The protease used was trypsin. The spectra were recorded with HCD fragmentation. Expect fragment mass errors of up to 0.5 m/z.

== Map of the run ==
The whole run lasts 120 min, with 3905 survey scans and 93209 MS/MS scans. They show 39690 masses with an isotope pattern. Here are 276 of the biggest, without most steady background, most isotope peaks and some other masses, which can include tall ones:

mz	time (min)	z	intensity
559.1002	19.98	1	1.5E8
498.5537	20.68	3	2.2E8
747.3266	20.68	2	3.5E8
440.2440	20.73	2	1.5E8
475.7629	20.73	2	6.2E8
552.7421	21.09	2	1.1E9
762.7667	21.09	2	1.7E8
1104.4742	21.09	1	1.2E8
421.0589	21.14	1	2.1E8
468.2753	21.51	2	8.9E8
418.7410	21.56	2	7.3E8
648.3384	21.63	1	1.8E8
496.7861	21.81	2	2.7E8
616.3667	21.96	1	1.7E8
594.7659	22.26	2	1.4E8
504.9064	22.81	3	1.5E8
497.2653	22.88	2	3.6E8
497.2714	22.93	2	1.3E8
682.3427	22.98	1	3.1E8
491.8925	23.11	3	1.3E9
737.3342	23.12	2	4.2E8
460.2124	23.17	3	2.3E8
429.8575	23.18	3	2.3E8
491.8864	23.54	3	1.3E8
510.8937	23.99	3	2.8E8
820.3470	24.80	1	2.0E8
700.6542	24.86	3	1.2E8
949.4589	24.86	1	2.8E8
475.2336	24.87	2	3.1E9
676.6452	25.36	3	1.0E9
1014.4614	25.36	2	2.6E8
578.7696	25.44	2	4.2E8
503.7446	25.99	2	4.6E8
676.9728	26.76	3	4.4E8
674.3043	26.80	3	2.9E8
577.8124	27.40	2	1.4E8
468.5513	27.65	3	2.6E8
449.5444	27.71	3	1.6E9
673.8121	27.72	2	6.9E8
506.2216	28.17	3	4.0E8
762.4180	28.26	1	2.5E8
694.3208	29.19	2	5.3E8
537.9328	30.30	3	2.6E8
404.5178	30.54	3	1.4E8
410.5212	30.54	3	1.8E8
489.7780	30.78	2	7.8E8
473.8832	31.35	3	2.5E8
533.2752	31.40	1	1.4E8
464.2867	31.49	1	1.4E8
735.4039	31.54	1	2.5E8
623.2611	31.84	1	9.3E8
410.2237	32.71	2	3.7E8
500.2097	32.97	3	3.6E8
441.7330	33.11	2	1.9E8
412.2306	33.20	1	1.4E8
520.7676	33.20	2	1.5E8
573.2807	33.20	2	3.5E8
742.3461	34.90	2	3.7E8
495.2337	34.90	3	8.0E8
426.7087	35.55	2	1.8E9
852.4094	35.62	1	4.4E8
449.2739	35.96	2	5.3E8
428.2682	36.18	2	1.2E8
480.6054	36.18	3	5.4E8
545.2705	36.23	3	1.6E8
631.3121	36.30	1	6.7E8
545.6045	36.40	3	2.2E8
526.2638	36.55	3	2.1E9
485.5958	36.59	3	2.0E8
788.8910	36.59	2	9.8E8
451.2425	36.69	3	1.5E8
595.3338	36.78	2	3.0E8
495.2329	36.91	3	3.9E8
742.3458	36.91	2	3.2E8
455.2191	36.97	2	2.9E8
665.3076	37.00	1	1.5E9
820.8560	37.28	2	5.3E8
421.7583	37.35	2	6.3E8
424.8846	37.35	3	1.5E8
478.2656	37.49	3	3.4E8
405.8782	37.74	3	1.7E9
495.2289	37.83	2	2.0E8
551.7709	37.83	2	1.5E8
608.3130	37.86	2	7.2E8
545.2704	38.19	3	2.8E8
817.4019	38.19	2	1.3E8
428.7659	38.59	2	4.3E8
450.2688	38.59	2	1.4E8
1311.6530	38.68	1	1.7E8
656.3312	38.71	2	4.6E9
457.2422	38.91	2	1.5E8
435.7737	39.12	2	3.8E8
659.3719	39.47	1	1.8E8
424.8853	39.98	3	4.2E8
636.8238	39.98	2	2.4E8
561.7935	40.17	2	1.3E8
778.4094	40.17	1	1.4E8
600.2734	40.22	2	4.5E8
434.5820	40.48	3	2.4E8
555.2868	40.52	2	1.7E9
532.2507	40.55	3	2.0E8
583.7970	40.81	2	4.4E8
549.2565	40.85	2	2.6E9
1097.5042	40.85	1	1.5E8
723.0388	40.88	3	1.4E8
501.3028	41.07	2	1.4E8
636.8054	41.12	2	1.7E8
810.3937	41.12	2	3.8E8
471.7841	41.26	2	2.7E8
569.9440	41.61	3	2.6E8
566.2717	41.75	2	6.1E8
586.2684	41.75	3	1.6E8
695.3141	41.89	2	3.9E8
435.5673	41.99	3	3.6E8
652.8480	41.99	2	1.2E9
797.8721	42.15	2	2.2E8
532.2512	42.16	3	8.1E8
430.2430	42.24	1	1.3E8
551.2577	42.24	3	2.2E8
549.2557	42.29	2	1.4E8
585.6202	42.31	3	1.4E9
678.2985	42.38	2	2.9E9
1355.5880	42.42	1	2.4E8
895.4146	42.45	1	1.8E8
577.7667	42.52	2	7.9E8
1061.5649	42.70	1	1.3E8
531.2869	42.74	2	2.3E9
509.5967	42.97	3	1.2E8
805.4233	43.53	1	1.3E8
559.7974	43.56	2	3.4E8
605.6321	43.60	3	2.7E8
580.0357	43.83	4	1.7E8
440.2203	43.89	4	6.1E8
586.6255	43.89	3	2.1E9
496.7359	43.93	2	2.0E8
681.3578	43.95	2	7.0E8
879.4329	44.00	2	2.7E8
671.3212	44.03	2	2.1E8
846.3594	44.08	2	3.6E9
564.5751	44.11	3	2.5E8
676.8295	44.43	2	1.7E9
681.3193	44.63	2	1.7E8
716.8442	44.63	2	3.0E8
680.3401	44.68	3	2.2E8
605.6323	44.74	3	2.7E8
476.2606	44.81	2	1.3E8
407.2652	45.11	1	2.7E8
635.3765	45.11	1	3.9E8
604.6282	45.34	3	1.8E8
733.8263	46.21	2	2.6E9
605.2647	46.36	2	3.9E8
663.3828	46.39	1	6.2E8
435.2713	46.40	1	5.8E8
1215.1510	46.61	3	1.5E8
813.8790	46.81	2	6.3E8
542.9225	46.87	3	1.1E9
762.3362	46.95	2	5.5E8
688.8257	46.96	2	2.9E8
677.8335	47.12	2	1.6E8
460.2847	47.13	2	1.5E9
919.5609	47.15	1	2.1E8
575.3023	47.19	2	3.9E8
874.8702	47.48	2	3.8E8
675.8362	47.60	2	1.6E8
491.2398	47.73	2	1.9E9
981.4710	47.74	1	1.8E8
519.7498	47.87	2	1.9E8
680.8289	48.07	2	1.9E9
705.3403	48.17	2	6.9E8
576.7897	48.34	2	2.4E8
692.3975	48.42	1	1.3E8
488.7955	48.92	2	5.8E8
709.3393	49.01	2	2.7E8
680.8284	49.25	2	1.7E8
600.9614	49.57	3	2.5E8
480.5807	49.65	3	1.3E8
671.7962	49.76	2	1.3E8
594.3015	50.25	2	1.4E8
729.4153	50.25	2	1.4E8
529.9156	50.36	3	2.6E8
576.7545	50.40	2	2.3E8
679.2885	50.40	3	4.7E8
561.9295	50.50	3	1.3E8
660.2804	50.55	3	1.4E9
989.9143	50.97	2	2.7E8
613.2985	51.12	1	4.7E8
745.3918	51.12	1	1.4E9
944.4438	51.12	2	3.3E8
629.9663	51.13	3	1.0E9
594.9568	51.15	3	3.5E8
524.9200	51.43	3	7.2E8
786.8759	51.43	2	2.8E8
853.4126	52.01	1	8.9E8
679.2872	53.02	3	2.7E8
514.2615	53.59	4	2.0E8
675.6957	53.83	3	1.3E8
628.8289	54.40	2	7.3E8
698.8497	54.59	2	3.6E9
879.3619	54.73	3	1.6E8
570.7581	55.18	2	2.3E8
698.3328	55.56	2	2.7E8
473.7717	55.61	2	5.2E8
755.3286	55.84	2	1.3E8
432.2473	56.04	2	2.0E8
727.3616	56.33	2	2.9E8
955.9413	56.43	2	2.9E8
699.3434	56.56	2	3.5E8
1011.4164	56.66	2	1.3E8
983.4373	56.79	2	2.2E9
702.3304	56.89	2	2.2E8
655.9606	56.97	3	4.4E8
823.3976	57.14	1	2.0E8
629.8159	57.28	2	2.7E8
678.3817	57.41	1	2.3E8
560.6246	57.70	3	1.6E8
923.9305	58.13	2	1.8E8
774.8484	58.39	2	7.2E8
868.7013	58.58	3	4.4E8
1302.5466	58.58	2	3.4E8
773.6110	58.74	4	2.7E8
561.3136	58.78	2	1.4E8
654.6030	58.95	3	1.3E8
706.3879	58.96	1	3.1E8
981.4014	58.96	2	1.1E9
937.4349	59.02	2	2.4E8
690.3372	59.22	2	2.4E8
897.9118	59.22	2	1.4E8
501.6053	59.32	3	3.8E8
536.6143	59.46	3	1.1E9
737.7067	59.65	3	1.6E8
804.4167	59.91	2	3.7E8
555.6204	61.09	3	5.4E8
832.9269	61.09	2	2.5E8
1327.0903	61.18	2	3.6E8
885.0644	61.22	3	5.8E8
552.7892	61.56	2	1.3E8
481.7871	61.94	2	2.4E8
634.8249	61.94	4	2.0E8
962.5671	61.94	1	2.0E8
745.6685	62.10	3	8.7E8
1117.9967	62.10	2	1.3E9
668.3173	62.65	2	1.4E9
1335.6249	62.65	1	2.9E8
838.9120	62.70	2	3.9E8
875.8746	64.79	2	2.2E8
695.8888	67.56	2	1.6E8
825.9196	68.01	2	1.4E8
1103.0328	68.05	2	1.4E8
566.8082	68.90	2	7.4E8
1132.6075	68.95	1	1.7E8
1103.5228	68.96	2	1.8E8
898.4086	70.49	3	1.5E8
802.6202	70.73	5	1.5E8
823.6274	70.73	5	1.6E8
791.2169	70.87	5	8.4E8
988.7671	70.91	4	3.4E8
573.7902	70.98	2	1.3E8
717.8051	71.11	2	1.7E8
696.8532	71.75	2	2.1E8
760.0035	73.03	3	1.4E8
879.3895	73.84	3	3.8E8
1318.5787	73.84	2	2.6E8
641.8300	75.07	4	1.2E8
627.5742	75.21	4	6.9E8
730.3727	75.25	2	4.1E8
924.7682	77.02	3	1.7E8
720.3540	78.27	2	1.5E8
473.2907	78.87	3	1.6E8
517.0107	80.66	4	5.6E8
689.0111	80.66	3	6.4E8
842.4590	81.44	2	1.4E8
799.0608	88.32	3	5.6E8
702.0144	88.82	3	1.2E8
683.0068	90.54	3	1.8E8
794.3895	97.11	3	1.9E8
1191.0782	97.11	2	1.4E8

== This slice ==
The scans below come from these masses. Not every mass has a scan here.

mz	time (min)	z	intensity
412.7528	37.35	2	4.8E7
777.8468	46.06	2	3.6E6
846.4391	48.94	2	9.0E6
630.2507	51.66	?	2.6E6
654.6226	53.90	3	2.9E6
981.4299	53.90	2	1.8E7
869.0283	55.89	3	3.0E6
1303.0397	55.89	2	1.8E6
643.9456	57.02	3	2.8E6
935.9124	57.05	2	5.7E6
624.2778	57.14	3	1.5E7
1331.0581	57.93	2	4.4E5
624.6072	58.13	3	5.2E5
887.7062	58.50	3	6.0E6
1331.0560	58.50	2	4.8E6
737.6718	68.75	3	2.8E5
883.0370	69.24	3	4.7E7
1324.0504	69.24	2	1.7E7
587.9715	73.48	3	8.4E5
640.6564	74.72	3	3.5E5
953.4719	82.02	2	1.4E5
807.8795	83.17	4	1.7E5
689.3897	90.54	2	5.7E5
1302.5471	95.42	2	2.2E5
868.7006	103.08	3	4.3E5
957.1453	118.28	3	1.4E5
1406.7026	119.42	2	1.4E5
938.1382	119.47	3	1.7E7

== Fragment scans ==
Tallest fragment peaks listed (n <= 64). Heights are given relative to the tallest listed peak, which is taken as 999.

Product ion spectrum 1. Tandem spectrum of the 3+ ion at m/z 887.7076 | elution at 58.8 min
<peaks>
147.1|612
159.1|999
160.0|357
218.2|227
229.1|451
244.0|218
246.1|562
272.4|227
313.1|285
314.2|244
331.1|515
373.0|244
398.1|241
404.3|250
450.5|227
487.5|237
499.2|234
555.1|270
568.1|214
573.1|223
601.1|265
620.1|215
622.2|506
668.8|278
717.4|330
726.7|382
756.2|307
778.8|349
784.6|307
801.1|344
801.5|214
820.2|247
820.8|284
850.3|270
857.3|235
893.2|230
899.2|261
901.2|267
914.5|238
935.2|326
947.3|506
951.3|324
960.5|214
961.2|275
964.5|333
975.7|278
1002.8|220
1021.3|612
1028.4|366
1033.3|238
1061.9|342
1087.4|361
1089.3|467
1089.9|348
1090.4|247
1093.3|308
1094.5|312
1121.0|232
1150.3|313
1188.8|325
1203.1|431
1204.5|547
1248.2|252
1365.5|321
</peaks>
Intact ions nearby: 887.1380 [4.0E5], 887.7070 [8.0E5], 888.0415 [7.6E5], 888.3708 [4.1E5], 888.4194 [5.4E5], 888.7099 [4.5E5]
Candidate: [Carbamidomethyl]-WSGFSDGAIEC[Carbamidomethyl]ETAENTEEC[Carbamidomethyl]IAK
Confidence in the match: very weak
Annotated peaks: 147.1 = y1, 159.1 = immonium W, 218.2 = y2, 244.0 = b1, 246.1 = y4^2, 313.1 = b2-H2O or y3-H2O, 331.1 = b2 or y3, 620.1 = y5, 622.2 = b5, 784.6 = b14^2, 850.3 = y7, 899.2 = y15^2, 964.5 = y8, 1021.3 = b18^2, 1093.3 = y9

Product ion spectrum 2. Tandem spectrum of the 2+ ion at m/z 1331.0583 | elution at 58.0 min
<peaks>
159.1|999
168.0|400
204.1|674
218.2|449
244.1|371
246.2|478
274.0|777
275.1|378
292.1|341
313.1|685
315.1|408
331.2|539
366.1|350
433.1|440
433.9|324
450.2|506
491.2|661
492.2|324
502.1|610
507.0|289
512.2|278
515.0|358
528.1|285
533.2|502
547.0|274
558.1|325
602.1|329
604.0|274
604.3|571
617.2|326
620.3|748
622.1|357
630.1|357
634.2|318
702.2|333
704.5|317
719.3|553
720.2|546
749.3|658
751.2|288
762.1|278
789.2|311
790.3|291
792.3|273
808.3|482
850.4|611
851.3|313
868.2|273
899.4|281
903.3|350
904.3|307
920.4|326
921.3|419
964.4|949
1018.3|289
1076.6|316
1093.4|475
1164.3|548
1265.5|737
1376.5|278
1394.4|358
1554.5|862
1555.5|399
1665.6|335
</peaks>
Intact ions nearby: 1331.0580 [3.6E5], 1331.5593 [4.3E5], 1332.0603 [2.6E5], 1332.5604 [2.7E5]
Candidate: WSGFSDGAIE[Carbamidomethyl]C[Carbamidomethyl]ETAENTEEC[Carbamidomethyl]IAK
Confidence in the match: moderate
Annotated peaks: 218.2 = y2, 246.2 = a2, 274.0 = b2, 313.1 = b3-H2O, 331.2 = y3, 450.2 = a4, 491.2 = y4, 620.3 = y5, 749.3 = y6, 808.3 = b8, 850.4 = y7, 851.3 = y7 13C, 903.3 = b9-H2O, 921.3 = b9, 964.4 = y8, 1093.4 = y9, 1265.5 = y11, 1376.5 = y12-H2O, 1394.4 = y12, 1554.5 = y13, 1555.5 = y13 13C

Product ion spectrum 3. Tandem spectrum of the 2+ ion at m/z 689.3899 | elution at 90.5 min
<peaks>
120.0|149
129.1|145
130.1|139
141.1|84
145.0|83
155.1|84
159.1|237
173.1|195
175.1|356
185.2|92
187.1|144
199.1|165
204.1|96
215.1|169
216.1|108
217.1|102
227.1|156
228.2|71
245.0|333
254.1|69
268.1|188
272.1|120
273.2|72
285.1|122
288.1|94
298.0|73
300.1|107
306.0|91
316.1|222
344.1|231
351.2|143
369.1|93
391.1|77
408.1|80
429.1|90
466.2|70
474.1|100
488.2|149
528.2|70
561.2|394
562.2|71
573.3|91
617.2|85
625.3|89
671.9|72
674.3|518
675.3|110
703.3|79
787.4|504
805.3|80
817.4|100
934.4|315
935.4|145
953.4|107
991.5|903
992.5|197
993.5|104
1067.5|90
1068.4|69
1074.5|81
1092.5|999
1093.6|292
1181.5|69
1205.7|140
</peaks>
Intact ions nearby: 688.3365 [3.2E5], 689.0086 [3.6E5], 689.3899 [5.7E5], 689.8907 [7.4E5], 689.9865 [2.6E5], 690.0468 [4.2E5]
Candidate: ATITGFILSALDR
Confidence in the match: very strong
Annotated peaks: 120.0 = immonium F, 145.0 = a2, 155.1 = b2-H2O, 173.1 = b2, 175.1 = y1, 268.1 = b3-H2O, 369.1 = b4-H2O, 474.1 = y4, 561.2 = y5, 562.2 = y5 13C, 573.3 = b6-H2O, 674.3 = y6, 675.3 = y6 13C, 787.4 = y7, 817.4 = b8, 934.4 = y8, 935.4 = y8 13C, 991.5 = y9, 992.5 = y9 13C, 1074.5 = y10-H2O, 1092.5 = y10, 1093.6 = y10 13C, 1205.7 = y11

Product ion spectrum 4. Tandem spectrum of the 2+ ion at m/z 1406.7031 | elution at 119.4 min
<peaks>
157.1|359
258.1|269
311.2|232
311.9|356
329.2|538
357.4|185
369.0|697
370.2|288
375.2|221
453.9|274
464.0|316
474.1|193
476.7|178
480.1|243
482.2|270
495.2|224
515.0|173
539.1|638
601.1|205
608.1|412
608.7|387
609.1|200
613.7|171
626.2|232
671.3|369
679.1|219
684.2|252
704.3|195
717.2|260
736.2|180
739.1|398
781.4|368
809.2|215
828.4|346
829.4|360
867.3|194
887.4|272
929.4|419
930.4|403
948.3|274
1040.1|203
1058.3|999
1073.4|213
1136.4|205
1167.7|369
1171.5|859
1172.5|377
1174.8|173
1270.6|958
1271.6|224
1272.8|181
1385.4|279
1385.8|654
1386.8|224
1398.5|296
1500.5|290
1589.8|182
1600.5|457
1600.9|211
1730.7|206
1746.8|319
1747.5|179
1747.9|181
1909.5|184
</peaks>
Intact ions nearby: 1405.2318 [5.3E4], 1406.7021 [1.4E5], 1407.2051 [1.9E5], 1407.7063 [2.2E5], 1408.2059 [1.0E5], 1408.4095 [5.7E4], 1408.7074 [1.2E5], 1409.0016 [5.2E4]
Candidate: QEAGLGSLFYFTLDVLETGC[Carbamidomethyl]HVLSR
Confidence in the match: very strong
Annotated peaks: 157.1 = y1-H2O, 258.1 = b2, 311.2 = b3-H2O, 311.9 = b3-NH3, 329.2 = b3, 369.0 = b4-NH3, 375.2 = y3, 474.1 = y4, 482.2 = b5-NH3, 539.1 = b6-NH3, 626.2 = b7-NH3, 828.4 = y7, 929.4 = y8, 1058.3 = y9, 1171.5 = y10, 1172.5 = y10 13C, 1270.6 = y11, 1271.6 = y11 13C, 1385.8 = y12, 1386.8 = y12 13C, 1398.5 = precursor-NH3^2, 1746.8 = y15

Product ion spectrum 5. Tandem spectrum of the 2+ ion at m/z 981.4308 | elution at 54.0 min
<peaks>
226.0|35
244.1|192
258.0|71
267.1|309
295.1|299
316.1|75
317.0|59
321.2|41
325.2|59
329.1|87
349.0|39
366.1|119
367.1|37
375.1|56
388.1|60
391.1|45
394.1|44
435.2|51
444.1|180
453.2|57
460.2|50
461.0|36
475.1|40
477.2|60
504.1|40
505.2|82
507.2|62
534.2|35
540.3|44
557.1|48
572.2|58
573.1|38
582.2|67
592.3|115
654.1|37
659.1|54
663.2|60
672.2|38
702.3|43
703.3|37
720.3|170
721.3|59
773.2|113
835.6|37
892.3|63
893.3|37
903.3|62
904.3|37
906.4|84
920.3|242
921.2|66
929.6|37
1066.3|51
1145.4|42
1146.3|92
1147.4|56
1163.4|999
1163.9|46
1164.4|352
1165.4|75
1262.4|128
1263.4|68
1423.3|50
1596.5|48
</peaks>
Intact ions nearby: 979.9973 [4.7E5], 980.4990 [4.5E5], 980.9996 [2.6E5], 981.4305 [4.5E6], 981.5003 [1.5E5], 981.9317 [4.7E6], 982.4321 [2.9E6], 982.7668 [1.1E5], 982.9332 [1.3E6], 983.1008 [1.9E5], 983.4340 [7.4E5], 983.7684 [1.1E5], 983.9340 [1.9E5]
Candidate: FFASSC[Carbamidomethyl]VPC[Carbamidomethyl]ADQSNFPK
Confidence in the match: very strong
Annotated peaks: 226.0 = y2-H2O, 244.1 = y2, 267.1 = a2, 295.1 = b2, 349.0 = b3-NH3, 366.1 = b3, 367.1 = b3 13C, 391.1 = y3, 435.2 = b4-H2O, 453.2 = b4, 505.2 = y4, 540.3 = b5, 582.2 = y10^2, 592.3 = y5, 672.2 = a6, 702.3 = y6-H2O, 720.3 = y6, 721.3 = y6 13C, 906.4 = y8, 1066.3 = y9, 1145.4 = y10-H2O, 1146.3 = y10-NH3, 1147.4 = y10-NH3 13C, 1163.4 = y10, 1262.4 = y11, 1263.4 = y11 13C

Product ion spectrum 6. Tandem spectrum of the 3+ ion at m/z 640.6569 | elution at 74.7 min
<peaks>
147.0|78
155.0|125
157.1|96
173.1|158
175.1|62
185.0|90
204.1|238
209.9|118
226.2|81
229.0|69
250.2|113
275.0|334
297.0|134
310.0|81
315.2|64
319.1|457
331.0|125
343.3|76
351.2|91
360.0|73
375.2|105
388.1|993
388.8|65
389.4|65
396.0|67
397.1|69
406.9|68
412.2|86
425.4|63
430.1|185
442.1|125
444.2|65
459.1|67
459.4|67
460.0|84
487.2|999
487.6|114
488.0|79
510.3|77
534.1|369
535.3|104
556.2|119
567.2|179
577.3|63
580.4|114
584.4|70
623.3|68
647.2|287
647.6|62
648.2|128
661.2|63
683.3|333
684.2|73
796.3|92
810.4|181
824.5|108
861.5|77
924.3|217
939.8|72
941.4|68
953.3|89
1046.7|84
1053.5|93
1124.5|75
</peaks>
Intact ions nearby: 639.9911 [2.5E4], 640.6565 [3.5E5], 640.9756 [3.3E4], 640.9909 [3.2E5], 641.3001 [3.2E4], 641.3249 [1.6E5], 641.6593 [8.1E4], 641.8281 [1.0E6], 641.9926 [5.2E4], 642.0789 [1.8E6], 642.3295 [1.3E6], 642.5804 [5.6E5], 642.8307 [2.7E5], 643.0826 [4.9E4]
Candidate: [Carbamidomethyl]-C[Carbamidomethyl]GLVPVLAENYLSQDGK
Confidence in the match: moderate
Annotated peaks: 147.0 = y1, 204.1 = y2, 275.0 = b2, 319.1 = y3, 388.1 = b3, 425.4 = b8-H2O^2, 430.1 = y4-NH3, 487.2 = b4, 534.1 = y5, 535.3 = y5 13C, 556.2 = b10^2 or a5, 647.2 = y6, 683.3 = b6, 684.2 = b6 13C, 796.3 = b7, 810.4 = y7, 924.3 = y8, 1053.5 = y9, 1124.5 = y10

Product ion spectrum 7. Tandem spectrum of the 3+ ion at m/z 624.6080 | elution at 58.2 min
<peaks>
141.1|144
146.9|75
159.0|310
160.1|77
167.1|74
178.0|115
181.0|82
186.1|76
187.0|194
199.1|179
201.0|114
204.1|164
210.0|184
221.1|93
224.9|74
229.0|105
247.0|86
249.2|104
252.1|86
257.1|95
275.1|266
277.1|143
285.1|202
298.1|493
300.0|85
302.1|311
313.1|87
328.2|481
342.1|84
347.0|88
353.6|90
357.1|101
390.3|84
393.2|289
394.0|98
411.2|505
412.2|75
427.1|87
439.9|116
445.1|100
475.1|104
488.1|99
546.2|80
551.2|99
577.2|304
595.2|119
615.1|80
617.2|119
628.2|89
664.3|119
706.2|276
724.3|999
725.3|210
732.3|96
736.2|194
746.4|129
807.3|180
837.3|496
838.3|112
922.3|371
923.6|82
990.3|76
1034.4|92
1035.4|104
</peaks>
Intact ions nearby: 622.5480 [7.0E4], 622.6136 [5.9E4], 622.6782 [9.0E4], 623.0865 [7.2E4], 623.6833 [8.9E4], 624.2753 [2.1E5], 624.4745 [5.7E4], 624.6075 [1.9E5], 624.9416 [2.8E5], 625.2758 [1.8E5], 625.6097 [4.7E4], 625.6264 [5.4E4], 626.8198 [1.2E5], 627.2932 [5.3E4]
Candidate: HC[Carbamidomethyl]LPSELLDAC[Carbamidomethyl]TFHGN[Deamidated]
Confidence in the match: very strong
Annotated peaks: 298.1 = b2, 328.2 = y3, 393.2 = b3-H2O, 394.0 = b3-H2O 13C, 411.2 = b3, 412.2 = b3 13C, 475.1 = y4, 577.2 = b5-H2O, 595.2 = b5, 706.2 = b6-H2O, 724.3 = b6, 725.3 = b6 13C, 736.2 = y6, 807.3 = y7, 837.3 = b7, 838.3 = b7 13C, 922.3 = y8, 1035.4 = y9

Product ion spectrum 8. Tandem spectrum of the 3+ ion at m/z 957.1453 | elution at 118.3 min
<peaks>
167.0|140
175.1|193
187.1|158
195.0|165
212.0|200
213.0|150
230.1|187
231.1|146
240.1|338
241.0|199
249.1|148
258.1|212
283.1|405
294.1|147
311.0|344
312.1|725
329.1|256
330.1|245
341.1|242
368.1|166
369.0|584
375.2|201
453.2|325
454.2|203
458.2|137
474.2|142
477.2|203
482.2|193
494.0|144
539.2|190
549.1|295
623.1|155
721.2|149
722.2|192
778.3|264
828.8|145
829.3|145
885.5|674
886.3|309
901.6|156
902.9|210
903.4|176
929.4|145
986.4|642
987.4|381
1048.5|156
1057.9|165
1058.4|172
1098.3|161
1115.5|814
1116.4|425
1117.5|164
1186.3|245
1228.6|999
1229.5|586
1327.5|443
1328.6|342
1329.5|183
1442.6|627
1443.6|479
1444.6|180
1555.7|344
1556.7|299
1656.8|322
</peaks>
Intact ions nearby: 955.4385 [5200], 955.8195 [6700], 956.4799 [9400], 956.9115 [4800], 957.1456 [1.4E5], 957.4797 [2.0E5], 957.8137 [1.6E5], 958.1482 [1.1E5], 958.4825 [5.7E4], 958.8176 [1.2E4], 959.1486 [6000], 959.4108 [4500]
Against scan 4, the neutral mass is about 57.02 Da heavier. Shared peaks include scan 4's b2, b3, y3 and y4. Moved by the same mass: that scan's y7 to 885.5, y8 to 986.4, y9 to 1115.5, y10 to 1228.6, y11 to 1327.5.
Candidate: QEAGLGSLFYFTLDVLETGC[Carbamidomethyl]H[Carbamidomethyl]VLSR
Confidence in the match: moderate
Annotated peaks: 175.1 = y1, 230.1 = a2, 240.1 = b2-H2O, 258.1 = b2, 311.0 = b3-H2O, 312.1 = b3-NH3, 329.1 = b3, 368.1 = b4-H2O, 375.2 = y3, 474.2 = y4, 539.2 = b6-NH3, 722.2 = y12^2, 778.3 = y13^2, 829.3 = y14^2, 885.5 = y7, 886.3 = y7 13C, 902.9 = y15^2, 903.4 = b9, 986.4 = y8, 987.4 = y8 13C, 1048.5 = b10-H2O or y17-H2O^2, 1057.9 = y17^2, 1115.5 = y9, 1116.4 = y9 13C, 1186.3 = y20^2, 1228.6 = y10, 1229.5 = y10 13C, 1327.5 = y11, 1328.6 = y11 13C, 1442.6 = y12, 1443.6 = y12 13C, 1555.7 = y13, 1556.7 = y13 13C, 1656.8 = y14

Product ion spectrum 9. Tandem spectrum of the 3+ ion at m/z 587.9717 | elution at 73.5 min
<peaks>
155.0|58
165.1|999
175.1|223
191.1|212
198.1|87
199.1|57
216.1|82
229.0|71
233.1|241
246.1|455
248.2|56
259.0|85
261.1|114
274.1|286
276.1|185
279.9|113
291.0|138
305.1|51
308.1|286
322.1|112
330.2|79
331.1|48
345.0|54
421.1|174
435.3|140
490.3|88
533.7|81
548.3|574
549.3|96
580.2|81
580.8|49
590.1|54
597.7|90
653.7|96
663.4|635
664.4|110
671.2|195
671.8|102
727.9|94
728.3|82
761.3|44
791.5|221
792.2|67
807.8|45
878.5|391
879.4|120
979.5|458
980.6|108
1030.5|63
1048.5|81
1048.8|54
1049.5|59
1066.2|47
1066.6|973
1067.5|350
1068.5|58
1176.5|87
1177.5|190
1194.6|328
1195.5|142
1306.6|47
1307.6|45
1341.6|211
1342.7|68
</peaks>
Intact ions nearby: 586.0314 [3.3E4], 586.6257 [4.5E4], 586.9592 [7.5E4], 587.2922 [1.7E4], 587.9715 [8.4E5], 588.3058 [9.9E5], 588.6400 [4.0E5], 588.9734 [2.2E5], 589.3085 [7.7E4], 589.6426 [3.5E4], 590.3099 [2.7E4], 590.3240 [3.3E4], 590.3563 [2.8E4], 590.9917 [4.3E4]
Candidate: FC[Carbamidomethyl]LFQSTSKDLLFR
Confidence in the match: very strong
Annotated peaks: 175.1 = y1, 305.1 = y2-NH3, 308.1 = b2, 322.1 = y2, 421.1 = b3, 435.3 = y3, 490.3 = y8^2, 533.7 = y9^2, 548.3 = y4, 549.3 = y4 13C, 597.7 = y10^2, 663.4 = y5, 671.2 = y11^2, 727.9 = y12^2, 791.5 = y6, 807.8 = y13^2, 878.5 = y7, 879.4 = y7 13C, 979.5 = y8, 980.6 = y8 13C, 1066.6 = y9, 1067.5 = y9 13C, 1194.6 = y10, 1195.5 = y10 13C, 1341.6 = y11, 1342.7 = y11 13C

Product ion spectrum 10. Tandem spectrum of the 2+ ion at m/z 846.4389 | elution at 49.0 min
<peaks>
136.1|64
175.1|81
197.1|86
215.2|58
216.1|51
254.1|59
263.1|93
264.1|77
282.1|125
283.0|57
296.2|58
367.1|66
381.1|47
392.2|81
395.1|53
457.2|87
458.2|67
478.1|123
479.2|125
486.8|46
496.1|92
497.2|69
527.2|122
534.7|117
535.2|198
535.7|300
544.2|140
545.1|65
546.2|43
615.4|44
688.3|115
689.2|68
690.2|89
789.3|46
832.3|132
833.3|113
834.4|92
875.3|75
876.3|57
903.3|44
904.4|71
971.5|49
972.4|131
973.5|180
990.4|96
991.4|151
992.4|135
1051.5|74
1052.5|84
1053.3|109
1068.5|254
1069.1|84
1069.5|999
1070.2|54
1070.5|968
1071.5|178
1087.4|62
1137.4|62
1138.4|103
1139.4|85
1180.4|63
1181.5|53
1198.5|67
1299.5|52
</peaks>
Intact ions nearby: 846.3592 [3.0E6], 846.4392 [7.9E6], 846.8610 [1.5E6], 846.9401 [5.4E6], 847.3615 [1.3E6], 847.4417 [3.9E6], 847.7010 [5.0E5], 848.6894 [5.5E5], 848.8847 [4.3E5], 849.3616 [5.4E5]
Candidate: [Gln->pyro-Glu]-QAVLTQPPSVSGSPGQR
Confidence in the match: very strong
Annotated peaks: 175.1 = y1, 254.1 = a3, 282.1 = b3, 367.1 = a4, 395.1 = b4, 457.2 = y4, 478.1 = b5-H2O, 479.2 = b5-NH3, 496.1 = b5, 527.2 = y5-NH3, 535.2 = y11^2, 544.2 = y5, 545.1 = y5 13C, 688.3 = y7, 689.2 = y7 13C, 971.5 = y10, 1051.5 = y11-NH3, 1068.5 = y11

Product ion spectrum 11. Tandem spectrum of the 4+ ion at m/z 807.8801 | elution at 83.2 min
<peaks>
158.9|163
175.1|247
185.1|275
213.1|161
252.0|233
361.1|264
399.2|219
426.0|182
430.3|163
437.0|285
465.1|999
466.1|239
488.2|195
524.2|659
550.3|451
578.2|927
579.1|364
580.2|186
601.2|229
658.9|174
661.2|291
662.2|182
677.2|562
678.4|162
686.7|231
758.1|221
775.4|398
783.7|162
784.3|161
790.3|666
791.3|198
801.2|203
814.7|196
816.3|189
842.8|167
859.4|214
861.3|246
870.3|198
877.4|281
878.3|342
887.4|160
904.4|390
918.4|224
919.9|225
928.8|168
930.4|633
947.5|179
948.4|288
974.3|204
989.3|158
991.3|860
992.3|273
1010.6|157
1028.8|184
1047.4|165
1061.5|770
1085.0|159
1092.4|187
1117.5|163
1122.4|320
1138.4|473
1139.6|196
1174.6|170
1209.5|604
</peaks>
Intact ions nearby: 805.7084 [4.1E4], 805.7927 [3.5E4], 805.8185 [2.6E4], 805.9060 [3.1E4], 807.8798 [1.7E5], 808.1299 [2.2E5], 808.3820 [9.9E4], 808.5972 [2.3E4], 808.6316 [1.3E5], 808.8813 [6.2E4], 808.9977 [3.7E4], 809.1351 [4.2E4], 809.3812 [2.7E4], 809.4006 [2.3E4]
Candidate: C[Pyro-carbamidomethyl]SPHLVLSALLSDNHGATYAFSENHYWR
Confidence in the match: strong
Annotated peaks: 158.9 = immonium W, 175.1 = y1, 361.1 = y2, 465.1 = b4, 466.1 = b4 13C, 524.2 = y3, 578.2 = b5, 579.1 = b5 13C, 661.2 = y4, 677.2 = b6, 775.4 = y5, 790.3 = b7, 791.3 = b7 13C, 842.8 = b16^2, 859.4 = b8-H2O, 877.4 = b8, 878.3 = b17^2, 904.4 = y6, 919.9 = b18-H2O^2, 928.8 = b18^2, 930.4 = b9-H2O, 948.4 = b9, 974.3 = y7-NH3, 991.3 = y7, 992.3 = y7 13C, 1010.6 = b19^2, 1061.5 = b10, 1138.4 = y8, 1139.6 = y8 13C, 1174.6 = b11, 1209.5 = y9

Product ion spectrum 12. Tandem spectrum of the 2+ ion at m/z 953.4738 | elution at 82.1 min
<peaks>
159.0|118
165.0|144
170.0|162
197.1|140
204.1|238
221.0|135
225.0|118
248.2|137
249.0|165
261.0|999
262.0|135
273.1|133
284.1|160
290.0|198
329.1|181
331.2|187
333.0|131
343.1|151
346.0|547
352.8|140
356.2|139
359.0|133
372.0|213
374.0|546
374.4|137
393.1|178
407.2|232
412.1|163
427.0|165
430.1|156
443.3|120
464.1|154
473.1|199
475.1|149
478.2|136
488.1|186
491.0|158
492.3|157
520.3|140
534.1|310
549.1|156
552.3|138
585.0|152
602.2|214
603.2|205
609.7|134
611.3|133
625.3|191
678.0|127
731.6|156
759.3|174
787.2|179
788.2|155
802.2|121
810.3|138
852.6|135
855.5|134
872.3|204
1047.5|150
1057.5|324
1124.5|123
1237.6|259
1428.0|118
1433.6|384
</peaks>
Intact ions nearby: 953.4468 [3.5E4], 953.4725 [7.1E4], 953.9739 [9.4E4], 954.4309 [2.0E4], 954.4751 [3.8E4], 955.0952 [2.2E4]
Candidate: [Carbamyl]-C[Carbamidomethyl]GLVPVLAENYLSQDGK
Confidence in the match: strong
Annotated peaks: 204.1 = y2 or b1, 261.0 = b2, 346.0 = a3, 356.2 = b3-H2O, 374.0 = b3, 430.1 = y4-NH3, 473.1 = b4, 534.1 = y5, 552.3 = b5-H2O, 810.3 = y7, 1124.5 = y10, 1237.6 = y11, 1433.6 = y13

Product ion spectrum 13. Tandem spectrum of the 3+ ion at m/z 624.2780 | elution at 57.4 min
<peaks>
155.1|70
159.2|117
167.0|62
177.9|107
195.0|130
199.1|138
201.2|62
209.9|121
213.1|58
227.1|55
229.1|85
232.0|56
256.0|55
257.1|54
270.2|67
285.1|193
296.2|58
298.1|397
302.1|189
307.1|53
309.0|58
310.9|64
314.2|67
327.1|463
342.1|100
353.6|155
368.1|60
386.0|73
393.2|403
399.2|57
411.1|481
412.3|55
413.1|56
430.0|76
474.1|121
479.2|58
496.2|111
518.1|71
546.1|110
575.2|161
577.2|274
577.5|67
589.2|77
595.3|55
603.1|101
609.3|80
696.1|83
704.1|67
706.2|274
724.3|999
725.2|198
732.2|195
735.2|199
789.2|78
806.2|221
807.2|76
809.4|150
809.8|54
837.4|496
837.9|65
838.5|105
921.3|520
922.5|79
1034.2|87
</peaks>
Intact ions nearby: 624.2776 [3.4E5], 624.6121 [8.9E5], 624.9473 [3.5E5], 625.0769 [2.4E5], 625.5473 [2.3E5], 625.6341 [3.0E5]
Against scan 7, this peptide measures about 0.99 Da lighter. Shared peaks include that scan's b2, b3, b5, b6 and b7.
Candidate: HC[Carbamidomethyl]LPSELLDAC[Carbamidomethyl]TFHGN
Confidence in the match: very strong
Annotated peaks: 298.1 = b2, 309.0 = y3-H2O, 327.1 = y3, 368.1 = y6^2, 393.2 = b3-H2O, 411.1 = b3, 474.1 = y4, 575.2 = y5, 577.2 = b5-H2O, 595.3 = b5, 706.2 = b6-H2O, 724.3 = b6, 725.2 = b6 13C, 735.2 = y6, 789.2 = y7-NH3, 806.2 = y7, 807.2 = y7 13C, 809.4 = a7, 837.4 = b7, 921.3 = y8, 922.5 = y8 13C

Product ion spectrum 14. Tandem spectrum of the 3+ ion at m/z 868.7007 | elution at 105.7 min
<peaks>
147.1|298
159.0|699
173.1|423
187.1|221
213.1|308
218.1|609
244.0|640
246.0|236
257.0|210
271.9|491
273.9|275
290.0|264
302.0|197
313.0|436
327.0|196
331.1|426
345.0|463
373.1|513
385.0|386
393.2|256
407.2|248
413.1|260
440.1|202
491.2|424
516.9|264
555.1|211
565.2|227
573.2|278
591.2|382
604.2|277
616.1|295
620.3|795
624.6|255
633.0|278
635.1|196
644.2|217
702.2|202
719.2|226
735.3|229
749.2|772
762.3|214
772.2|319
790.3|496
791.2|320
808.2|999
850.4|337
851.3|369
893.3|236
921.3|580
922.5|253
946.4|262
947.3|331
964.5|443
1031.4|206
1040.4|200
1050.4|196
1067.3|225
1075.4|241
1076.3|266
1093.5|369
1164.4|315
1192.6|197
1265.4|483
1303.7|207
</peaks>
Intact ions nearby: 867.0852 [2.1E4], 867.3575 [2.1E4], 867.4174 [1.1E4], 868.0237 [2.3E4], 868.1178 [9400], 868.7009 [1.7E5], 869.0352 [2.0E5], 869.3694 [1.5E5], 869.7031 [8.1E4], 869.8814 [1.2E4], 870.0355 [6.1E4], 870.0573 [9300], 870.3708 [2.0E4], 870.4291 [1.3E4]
Candidate: WSGFSDGAIEC[Carbamidomethyl]ETAENTEEC[Carbamidomethyl]IAK
Confidence in the match: very strong
Annotated peaks: 147.1 = y1, 159.0 = immonium W, 218.1 = y2, 273.9 = b2, 331.1 = b3 or y3, 491.2 = y4, 565.2 = b5, 620.3 = y5, 633.0 = y11^2, 719.2 = b7-H2O, 749.2 = y6, 808.2 = b8, 850.4 = y7, 921.3 = b9, 946.4 = y8-H2O, 964.5 = y8, 1050.4 = b10, 1075.4 = y9-H2O, 1076.3 = y9-NH3, 1093.5 = y9, 1164.4 = y10, 1265.4 = y11

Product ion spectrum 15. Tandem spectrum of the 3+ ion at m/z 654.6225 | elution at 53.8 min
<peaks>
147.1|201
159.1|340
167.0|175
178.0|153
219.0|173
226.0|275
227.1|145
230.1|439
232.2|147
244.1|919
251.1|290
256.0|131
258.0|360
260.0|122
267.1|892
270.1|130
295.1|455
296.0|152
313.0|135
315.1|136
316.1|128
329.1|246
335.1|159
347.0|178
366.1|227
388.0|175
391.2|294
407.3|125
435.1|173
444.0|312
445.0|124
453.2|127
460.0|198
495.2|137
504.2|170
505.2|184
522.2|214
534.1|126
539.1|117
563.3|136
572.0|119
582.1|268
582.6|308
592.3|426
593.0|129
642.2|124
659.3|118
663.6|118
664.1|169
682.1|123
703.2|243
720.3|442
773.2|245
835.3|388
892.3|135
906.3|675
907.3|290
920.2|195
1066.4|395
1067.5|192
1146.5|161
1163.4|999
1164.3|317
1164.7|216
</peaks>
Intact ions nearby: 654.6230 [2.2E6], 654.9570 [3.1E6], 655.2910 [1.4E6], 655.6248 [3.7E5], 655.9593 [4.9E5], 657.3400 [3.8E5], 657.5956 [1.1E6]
Same neutral mass as scan 5, in a different charge state and at about the same time. The peaks in common include scan 5's y3, y4, y5, y6, y8, y9, y10 and y10^2.
Candidate: FFASSC[Carbamidomethyl]VPC[Carbamidomethyl]ADQSNFPK
Confidence in the match: very strong
Annotated peaks: 147.1 = y1, 244.1 = y2, 267.1 = a2, 295.1 = b2, 366.1 = b3, 391.2 = y3, 435.1 = b4-H2O, 453.2 = b4, 505.2 = y4, 522.2 = b5-H2O, 582.6 = y10^2, 592.3 = y5, 720.3 = y6, 835.3 = y7, 906.3 = y8, 907.3 = y8 13C, 1066.4 = y9, 1067.5 = y9 13C, 1163.4 = y10, 1164.3 = y10 13C

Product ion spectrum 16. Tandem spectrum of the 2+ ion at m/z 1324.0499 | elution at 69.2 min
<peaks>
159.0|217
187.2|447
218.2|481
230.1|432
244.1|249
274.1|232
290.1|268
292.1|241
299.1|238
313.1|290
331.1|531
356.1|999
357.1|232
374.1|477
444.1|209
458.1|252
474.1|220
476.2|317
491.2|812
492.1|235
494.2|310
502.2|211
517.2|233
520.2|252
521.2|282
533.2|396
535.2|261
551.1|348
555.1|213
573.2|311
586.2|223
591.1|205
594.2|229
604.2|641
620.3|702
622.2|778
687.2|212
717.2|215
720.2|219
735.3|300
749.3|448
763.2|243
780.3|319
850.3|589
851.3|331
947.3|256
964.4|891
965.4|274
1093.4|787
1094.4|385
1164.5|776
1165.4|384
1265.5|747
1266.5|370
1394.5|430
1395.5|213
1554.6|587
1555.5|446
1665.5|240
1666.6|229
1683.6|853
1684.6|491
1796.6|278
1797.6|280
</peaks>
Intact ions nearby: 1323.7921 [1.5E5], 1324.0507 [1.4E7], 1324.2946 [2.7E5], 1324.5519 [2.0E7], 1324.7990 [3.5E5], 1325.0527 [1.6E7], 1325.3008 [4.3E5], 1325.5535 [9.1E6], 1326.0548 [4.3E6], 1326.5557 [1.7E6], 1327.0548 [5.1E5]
Relative to scan 14, the neutral mass is about 43.00 Da heavier. The peaks in common include that scan's y2, y4, y5, y6, y7, y10 and y11.
Candidate: [Carbamyl]-WSGFSDGAIEC[Carbamidomethyl]ETAENTEEC[Carbamidomethyl]IAK
Confidence in the match: strong
Annotated peaks: 159.0 = immonium W, 218.2 = y2, 230.1 = b1, 299.1 = b2-H2O, 313.1 = y3-H2O, 331.1 = y3, 356.1 = b3-H2O, 357.1 = b3-H2O 13C, 374.1 = b3, 474.1 = y4-NH3, 491.2 = y4, 492.1 = y4 13C, 521.2 = b4, 591.1 = b5-NH3, 620.3 = y5, 749.3 = y6, 763.2 = b7-NH3, 780.3 = b7, 850.3 = y7, 947.3 = y8-NH3 or b9-NH3, 964.4 = y8 or b9, 1093.4 = y9 or b10, 1164.5 = y10, 1165.4 = y10 13C, 1265.5 = y11, 1266.5 = y11 13C, 1394.5 = y12, 1395.5 = y12 13C, 1554.6 = y13, 1555.5 = y13 13C, 1665.5 = b15-H2O or y14-H2O, 1683.6 = y14, 1684.6 = y14 13C, 1796.6 = y15

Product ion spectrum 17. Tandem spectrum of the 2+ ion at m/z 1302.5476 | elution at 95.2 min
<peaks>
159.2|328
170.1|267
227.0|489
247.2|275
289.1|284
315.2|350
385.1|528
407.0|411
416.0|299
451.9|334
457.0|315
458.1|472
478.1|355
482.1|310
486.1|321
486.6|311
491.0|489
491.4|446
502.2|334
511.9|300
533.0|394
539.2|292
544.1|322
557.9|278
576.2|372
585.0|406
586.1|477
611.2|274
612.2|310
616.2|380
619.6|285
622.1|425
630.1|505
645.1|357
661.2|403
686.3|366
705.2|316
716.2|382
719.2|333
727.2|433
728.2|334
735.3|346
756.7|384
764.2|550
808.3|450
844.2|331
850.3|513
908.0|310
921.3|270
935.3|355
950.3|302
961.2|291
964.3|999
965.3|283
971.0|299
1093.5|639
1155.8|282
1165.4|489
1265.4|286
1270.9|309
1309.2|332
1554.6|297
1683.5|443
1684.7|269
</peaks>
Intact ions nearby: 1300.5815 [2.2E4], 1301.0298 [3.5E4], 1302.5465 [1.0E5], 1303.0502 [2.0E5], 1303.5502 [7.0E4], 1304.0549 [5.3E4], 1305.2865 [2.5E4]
Same neutral mass as scan 14, at another charge, but 10 min earlier. Shared peaks include scan 14's b8, b9, y4, y7, y8, y9 and y11.
Candidate: WSGFSDGAIEC[Carbamidomethyl]ETAENTEEC[Carbamidomethyl]IAK
Confidence in the match: strong
Annotated peaks: 478.1 = b4, 491.0 = y4, 719.2 = b7-H2O, 808.3 = b8, 850.3 = y7, 921.3 = b9, 964.3 = y8, 965.3 = y8 13C, 1093.5 = y9, 1265.4 = y11, 1554.6 = y13, 1683.5 = y14, 1684.7 = y14 13C

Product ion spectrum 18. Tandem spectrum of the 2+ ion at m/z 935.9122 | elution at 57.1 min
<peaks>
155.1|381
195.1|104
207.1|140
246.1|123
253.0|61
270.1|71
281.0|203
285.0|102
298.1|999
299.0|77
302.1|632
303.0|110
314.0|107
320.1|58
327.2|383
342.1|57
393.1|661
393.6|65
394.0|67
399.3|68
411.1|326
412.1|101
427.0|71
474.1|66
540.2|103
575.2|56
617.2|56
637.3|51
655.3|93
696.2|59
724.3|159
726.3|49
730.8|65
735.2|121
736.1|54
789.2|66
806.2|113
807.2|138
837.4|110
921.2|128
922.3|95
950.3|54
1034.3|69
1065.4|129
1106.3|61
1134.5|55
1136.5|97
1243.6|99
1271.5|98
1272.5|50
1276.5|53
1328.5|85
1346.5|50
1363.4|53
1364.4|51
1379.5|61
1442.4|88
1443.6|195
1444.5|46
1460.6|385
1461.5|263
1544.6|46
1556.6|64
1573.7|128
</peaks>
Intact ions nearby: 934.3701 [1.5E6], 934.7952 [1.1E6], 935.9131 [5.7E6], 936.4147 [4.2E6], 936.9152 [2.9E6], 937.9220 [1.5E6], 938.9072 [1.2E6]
Same neutral mass as scan 13, at another charge and at about the same time. The peaks in common include that scan's b6, b7, y3, y4, y5, y6, y7 and y8.
Candidate: HC[Carbamidomethyl]LPSELLDAC[Carbamidomethyl]TFHGN
Confidence in the match: very strong
Annotated peaks: 270.1 = a2, 281.0 = b2-NH3, 298.1 = b2, 327.2 = y3, 393.1 = b3-H2O, 411.1 = b3, 412.1 = b3 13C, 474.1 = y4, 575.2 = y5, 696.2 = a6, 724.3 = b6, 730.8 = y13^2, 735.2 = y6, 736.1 = y6 13C, 789.2 = y7-NH3, 806.2 = y7, 837.4 = b7, 921.2 = y8, 922.3 = y8 13C, 950.3 = b8, 1034.3 = y9, 1065.4 = b9, 1136.5 = b10, 1276.5 = y11, 1346.5 = y12-NH3, 1363.4 = y12, 1364.4 = y12 13C, 1379.5 = b12-H2O, 1443.6 = y13-NH3, 1444.5 = y13-NH3 13C, 1460.6 = y13, 1461.5 = y13 13C, 1544.6 = b13, 1556.6 = y14-NH3, 1573.7 = y14

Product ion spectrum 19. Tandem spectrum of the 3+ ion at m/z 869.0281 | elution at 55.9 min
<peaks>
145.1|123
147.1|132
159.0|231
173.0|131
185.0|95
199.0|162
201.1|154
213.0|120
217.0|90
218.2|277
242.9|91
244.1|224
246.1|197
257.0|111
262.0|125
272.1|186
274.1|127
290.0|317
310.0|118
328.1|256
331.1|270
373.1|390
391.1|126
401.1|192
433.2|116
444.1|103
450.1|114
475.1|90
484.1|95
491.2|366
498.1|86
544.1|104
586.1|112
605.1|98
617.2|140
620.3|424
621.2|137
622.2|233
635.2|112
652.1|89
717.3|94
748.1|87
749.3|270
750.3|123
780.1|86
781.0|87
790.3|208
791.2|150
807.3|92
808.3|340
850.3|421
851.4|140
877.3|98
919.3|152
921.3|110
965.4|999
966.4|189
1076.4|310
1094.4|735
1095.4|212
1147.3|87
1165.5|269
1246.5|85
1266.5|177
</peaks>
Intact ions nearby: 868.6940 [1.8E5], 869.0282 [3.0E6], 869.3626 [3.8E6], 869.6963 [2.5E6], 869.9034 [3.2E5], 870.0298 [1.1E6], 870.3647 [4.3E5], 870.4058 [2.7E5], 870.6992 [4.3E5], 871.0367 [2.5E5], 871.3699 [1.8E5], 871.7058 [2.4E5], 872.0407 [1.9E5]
Relative to scan 17, the neutral mass is about 0.98 Da heavier. Shared peaks include scan 17's b8, b9, y4 and y7.
Candidate: WSGFSDGAIEC[Carbamidomethyl]ETAEN[Deamidated]TEEC[Carbamidomethyl]IAK
Confidence in the match: strong
Annotated peaks: 147.1 = y1, 159.0 = immonium W, 201.1 = y2-NH3, 218.2 = y2, 246.1 = a2 or y4^2, 274.1 = b2, 331.1 = y3 or b3, 450.1 = a4, 491.2 = y4, 620.3 = y5, 621.2 = y5 13C, 749.3 = y6, 750.3 = y6 13C, 790.3 = b8-H2O, 808.3 = b8, 850.3 = y7, 851.4 = y7 13C, 921.3 = b9, 965.4 = y8, 966.4 = y8 13C, 1076.4 = y9-H2O, 1094.4 = y9, 1095.4 = y9 13C, 1165.5 = y10, 1266.5 = y11

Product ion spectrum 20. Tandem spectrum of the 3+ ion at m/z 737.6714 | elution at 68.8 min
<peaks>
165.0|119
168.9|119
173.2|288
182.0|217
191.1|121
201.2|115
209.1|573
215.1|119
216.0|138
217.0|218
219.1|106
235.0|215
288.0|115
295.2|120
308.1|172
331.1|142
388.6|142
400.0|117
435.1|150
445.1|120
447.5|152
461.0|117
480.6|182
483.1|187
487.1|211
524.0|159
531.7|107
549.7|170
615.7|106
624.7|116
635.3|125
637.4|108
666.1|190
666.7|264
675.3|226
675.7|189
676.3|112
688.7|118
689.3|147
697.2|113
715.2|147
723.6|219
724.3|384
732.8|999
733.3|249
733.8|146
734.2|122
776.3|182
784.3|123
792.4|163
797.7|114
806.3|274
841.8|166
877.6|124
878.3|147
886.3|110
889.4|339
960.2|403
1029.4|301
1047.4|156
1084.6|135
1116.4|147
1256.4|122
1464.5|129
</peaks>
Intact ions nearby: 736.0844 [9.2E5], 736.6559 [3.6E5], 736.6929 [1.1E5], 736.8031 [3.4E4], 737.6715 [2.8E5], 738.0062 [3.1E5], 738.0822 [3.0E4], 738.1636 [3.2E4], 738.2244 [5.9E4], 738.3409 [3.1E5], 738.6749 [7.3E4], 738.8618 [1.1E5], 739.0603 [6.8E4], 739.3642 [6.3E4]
Candidate: AHVDDHTLASSNTDFAFSLY
Confidence in the match: very strong
Annotated peaks: 182.0 = y1, 191.1 = b2-H2O, 209.1 = b2, 295.2 = y2, 308.1 = b3, 388.6 = b7^2, 445.1 = b8^2, 480.6 = b9^2, 624.7 = b12^2, 675.3 = b6, 724.3 = b14-H2O^2 or b14-NH3^2, 732.8 = b14^2, 776.3 = b7, 806.3 = b15^2, 841.8 = b16^2, 889.4 = b8, 960.2 = b9, 1029.4 = b10-H2O, 1047.4 = b10, 1464.5 = b14

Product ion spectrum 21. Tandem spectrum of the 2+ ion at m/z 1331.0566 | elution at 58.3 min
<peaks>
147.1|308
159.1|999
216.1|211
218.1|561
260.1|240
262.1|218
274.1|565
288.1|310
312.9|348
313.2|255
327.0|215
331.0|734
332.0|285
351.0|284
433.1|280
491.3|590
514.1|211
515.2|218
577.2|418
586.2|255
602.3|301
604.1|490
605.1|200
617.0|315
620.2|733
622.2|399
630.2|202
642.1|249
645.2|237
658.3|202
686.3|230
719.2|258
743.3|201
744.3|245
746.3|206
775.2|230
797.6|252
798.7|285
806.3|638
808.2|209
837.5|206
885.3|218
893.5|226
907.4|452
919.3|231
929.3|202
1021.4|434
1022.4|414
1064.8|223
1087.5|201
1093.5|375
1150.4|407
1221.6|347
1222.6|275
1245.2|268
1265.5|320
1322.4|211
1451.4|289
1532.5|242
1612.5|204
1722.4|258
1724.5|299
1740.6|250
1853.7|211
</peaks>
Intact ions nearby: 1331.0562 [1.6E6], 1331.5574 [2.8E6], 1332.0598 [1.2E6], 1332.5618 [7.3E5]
Against scan 17, this peptide measures about 57.02 Da heavier. The peaks in common include that scan's b8 and y4. Moved by the same mass: that scan's y7 to 907.4, y8 to 1021.4, y9 to 1150.4, y14 to 1740.6.
Candidate: WSGFSDGAIEC[Carbamidomethyl]ETAENTE[Carbamidomethyl]EC[Carbamidomethyl]IAK
Confidence in the match: moderate
Annotated peaks: 147.1 = y1, 218.1 = y2, 274.1 = b2, 313.2 = y3-H2O or b3-H2O, 331.0 = b3 or y3, 491.3 = y4, 620.2 = y5, 719.2 = b7-H2O, 806.3 = y6, 808.2 = b8, 893.5 = a9, 907.4 = y7, 1021.4 = y8, 1150.4 = y9, 1221.6 = y10, 1222.6 = y10 13C, 1451.4 = y12, 1612.5 = a15, 1740.6 = y14, 1853.7 = y15

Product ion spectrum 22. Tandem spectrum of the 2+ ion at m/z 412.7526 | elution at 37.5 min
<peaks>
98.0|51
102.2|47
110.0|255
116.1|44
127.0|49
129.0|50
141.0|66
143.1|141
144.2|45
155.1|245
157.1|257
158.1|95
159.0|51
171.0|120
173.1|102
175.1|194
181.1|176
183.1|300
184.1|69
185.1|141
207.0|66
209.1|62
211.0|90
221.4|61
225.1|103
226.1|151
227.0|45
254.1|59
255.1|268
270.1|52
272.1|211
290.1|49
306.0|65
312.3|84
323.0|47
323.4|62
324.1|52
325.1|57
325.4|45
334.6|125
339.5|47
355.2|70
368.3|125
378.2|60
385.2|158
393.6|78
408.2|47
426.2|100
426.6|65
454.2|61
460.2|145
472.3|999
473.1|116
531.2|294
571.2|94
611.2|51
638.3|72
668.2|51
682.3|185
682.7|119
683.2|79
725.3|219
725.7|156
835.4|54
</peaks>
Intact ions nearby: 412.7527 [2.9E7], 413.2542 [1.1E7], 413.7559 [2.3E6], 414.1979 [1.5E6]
Candidate: VGPVSLPR
Confidence in the match: weak
Not ruled out: AAPLSLPR (very weak)
The fragments do not clearly separate these candidates.
Annotated peaks, taking the likeliest candidate: 157.1 = b2, 175.1 = y1, 226.1 = a3, 255.1 = y2-NH3, 272.1 = y2, 334.6 = y6^2, 368.3 = y3-NH3, 385.2 = y3, 454.2 = y4-H2O, 472.3 = y4, 473.1 = y4 13C, 571.2 = y5, 725.3 = y7

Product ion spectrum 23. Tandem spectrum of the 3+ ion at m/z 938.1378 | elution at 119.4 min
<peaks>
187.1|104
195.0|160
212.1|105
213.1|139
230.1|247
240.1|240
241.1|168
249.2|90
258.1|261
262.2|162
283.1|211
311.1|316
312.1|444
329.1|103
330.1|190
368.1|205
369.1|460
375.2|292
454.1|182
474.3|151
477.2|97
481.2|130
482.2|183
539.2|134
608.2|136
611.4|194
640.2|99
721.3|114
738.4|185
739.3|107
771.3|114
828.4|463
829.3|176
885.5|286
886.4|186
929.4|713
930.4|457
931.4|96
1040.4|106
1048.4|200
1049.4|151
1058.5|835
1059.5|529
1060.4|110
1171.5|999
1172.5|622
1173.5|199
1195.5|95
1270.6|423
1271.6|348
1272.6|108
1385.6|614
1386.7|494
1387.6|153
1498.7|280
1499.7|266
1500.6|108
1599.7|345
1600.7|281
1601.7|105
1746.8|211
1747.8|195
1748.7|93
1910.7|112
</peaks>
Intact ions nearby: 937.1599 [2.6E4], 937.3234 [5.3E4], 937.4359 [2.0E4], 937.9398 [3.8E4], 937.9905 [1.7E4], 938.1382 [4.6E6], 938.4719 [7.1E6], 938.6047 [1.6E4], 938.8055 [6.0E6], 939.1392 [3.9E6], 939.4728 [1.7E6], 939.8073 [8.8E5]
The same neutral mass as scan 4, in a different charge state and at about the same time. The peaks in common include that scan's y4, y7, y8, y9, y10, y11, y12 and y15.
Candidate: QEAGLGSLFYFTLDVLETGC[Carbamidomethyl]HVLSR
Confidence in the match: very strong
Annotated peaks: 230.1 = a2, 258.1 = b2, 262.2 = y2, 311.1 = b3-H2O, 312.1 = b3-NH3, 329.1 = b3, 368.1 = b4-H2O, 369.1 = b4-NH3, 375.2 = y3, 474.3 = y4, 481.2 = b5-H2O, 482.2 = b5-NH3, 539.2 = b6-NH3, 611.4 = y5, 738.4 = b8-H2O, 771.3 = y6, 828.4 = y7, 829.3 = y7 13C, 885.5 = b9-H2O, 929.4 = y8, 930.4 = y8 13C, 1040.4 = y9-H2O, 1048.4 = b10-H2O, 1058.5 = y9, 1059.5 = y9 13C, 1171.5 = y10, 1172.5 = y10 13C, 1195.5 = b11-H2O, 1270.6 = y11, 1271.6 = y11 13C, 1385.6 = y12, 1386.7 = y12 13C, 1498.7 = y13, 1499.7 = y13 13C, 1599.7 = y14, 1600.7 = y14 13C, 1746.8 = y15, 1747.8 = y15 13C

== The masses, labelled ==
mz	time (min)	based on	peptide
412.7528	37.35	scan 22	VGPVSLPR (uncertain)
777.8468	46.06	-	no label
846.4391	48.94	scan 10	[Gln->pyro-Glu]-QAVLTQPPSVSGSPGQR
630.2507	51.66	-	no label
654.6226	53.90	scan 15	FFASSC[Carbamidomethyl]VPC[Carbamidomethyl]ADQSNFPK
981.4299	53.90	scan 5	FFASSC[Carbamidomethyl]VPC[Carbamidomethyl]ADQSNFPK
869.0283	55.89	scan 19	WSGFSDGAIEC[Carbamidomethyl]ETAEN[Deamidated]TEEC[Carbamidomethyl]IAK
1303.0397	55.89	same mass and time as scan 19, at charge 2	WSGFSDGAIEC[Carbamidomethyl]ETAEN[Deamidated]TEEC[Carbamidomethyl]IAK
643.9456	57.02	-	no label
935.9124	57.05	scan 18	HC[Carbamidomethyl]LPSELLDAC[Carbamidomethyl]TFHGN
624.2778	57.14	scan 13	HC[Carbamidomethyl]LPSELLDAC[Carbamidomethyl]TFHGN
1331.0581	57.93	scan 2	WSGFSDGAIE[Carbamidomethyl]C[Carbamidomethyl]ETAENTEEC[Carbamidomethyl]IAK (uncertain)
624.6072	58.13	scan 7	HC[Carbamidomethyl]LPSELLDAC[Carbamidomethyl]TFHGN[Deamidated]
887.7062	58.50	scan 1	[Carbamidomethyl]-WSGFSDGAIEC[Carbamidomethyl]ETAENTEEC[Carbamidomethyl]IAK (only a guess)
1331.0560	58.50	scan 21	WSGFSDGAIEC[Carbamidomethyl]ETAENTE[Carbamidomethyl]EC[Carbamidomethyl]IAK (uncertain)
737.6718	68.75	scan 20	AHVDDHTLASSNTDFAFSLY
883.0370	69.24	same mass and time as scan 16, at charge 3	[Carbamyl]-WSGFSDGAIEC[Carbamidomethyl]ETAENTEEC[Carbamidomethyl]IAK
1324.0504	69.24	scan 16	[Carbamyl]-WSGFSDGAIEC[Carbamidomethyl]ETAENTEEC[Carbamidomethyl]IAK
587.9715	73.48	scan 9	FC[Carbamidomethyl]LFQSTSKDLLFR
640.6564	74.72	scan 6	[Carbamidomethyl]-C[Carbamidomethyl]GLVPVLAENYLSQDGK (uncertain)
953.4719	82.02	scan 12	[Carbamyl]-C[Carbamidomethyl]GLVPVLAENYLSQDGK
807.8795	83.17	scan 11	C[Pyro-carbamidomethyl]SPHLVLSALLSDNHGATYAFSENHYWR
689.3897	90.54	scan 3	ATITGFILSALDR
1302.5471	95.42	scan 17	WSGFSDGAIEC[Carbamidomethyl]ETAENTEEC[Carbamidomethyl]IAK
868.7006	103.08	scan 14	WSGFSDGAIEC[Carbamidomethyl]ETAENTEEC[Carbamidomethyl]IAK
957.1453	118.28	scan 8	QEAGLGSLFYFTLDVLETGC[Carbamidomethyl]H[Carbamidomethyl]VLSR (uncertain)
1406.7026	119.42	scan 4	QEAGLGSLFYFTLDVLETGC[Carbamidomethyl]HVLSR
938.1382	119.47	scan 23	QEAGLGSLFYFTLDVLETGC[Carbamidomethyl]HVLSR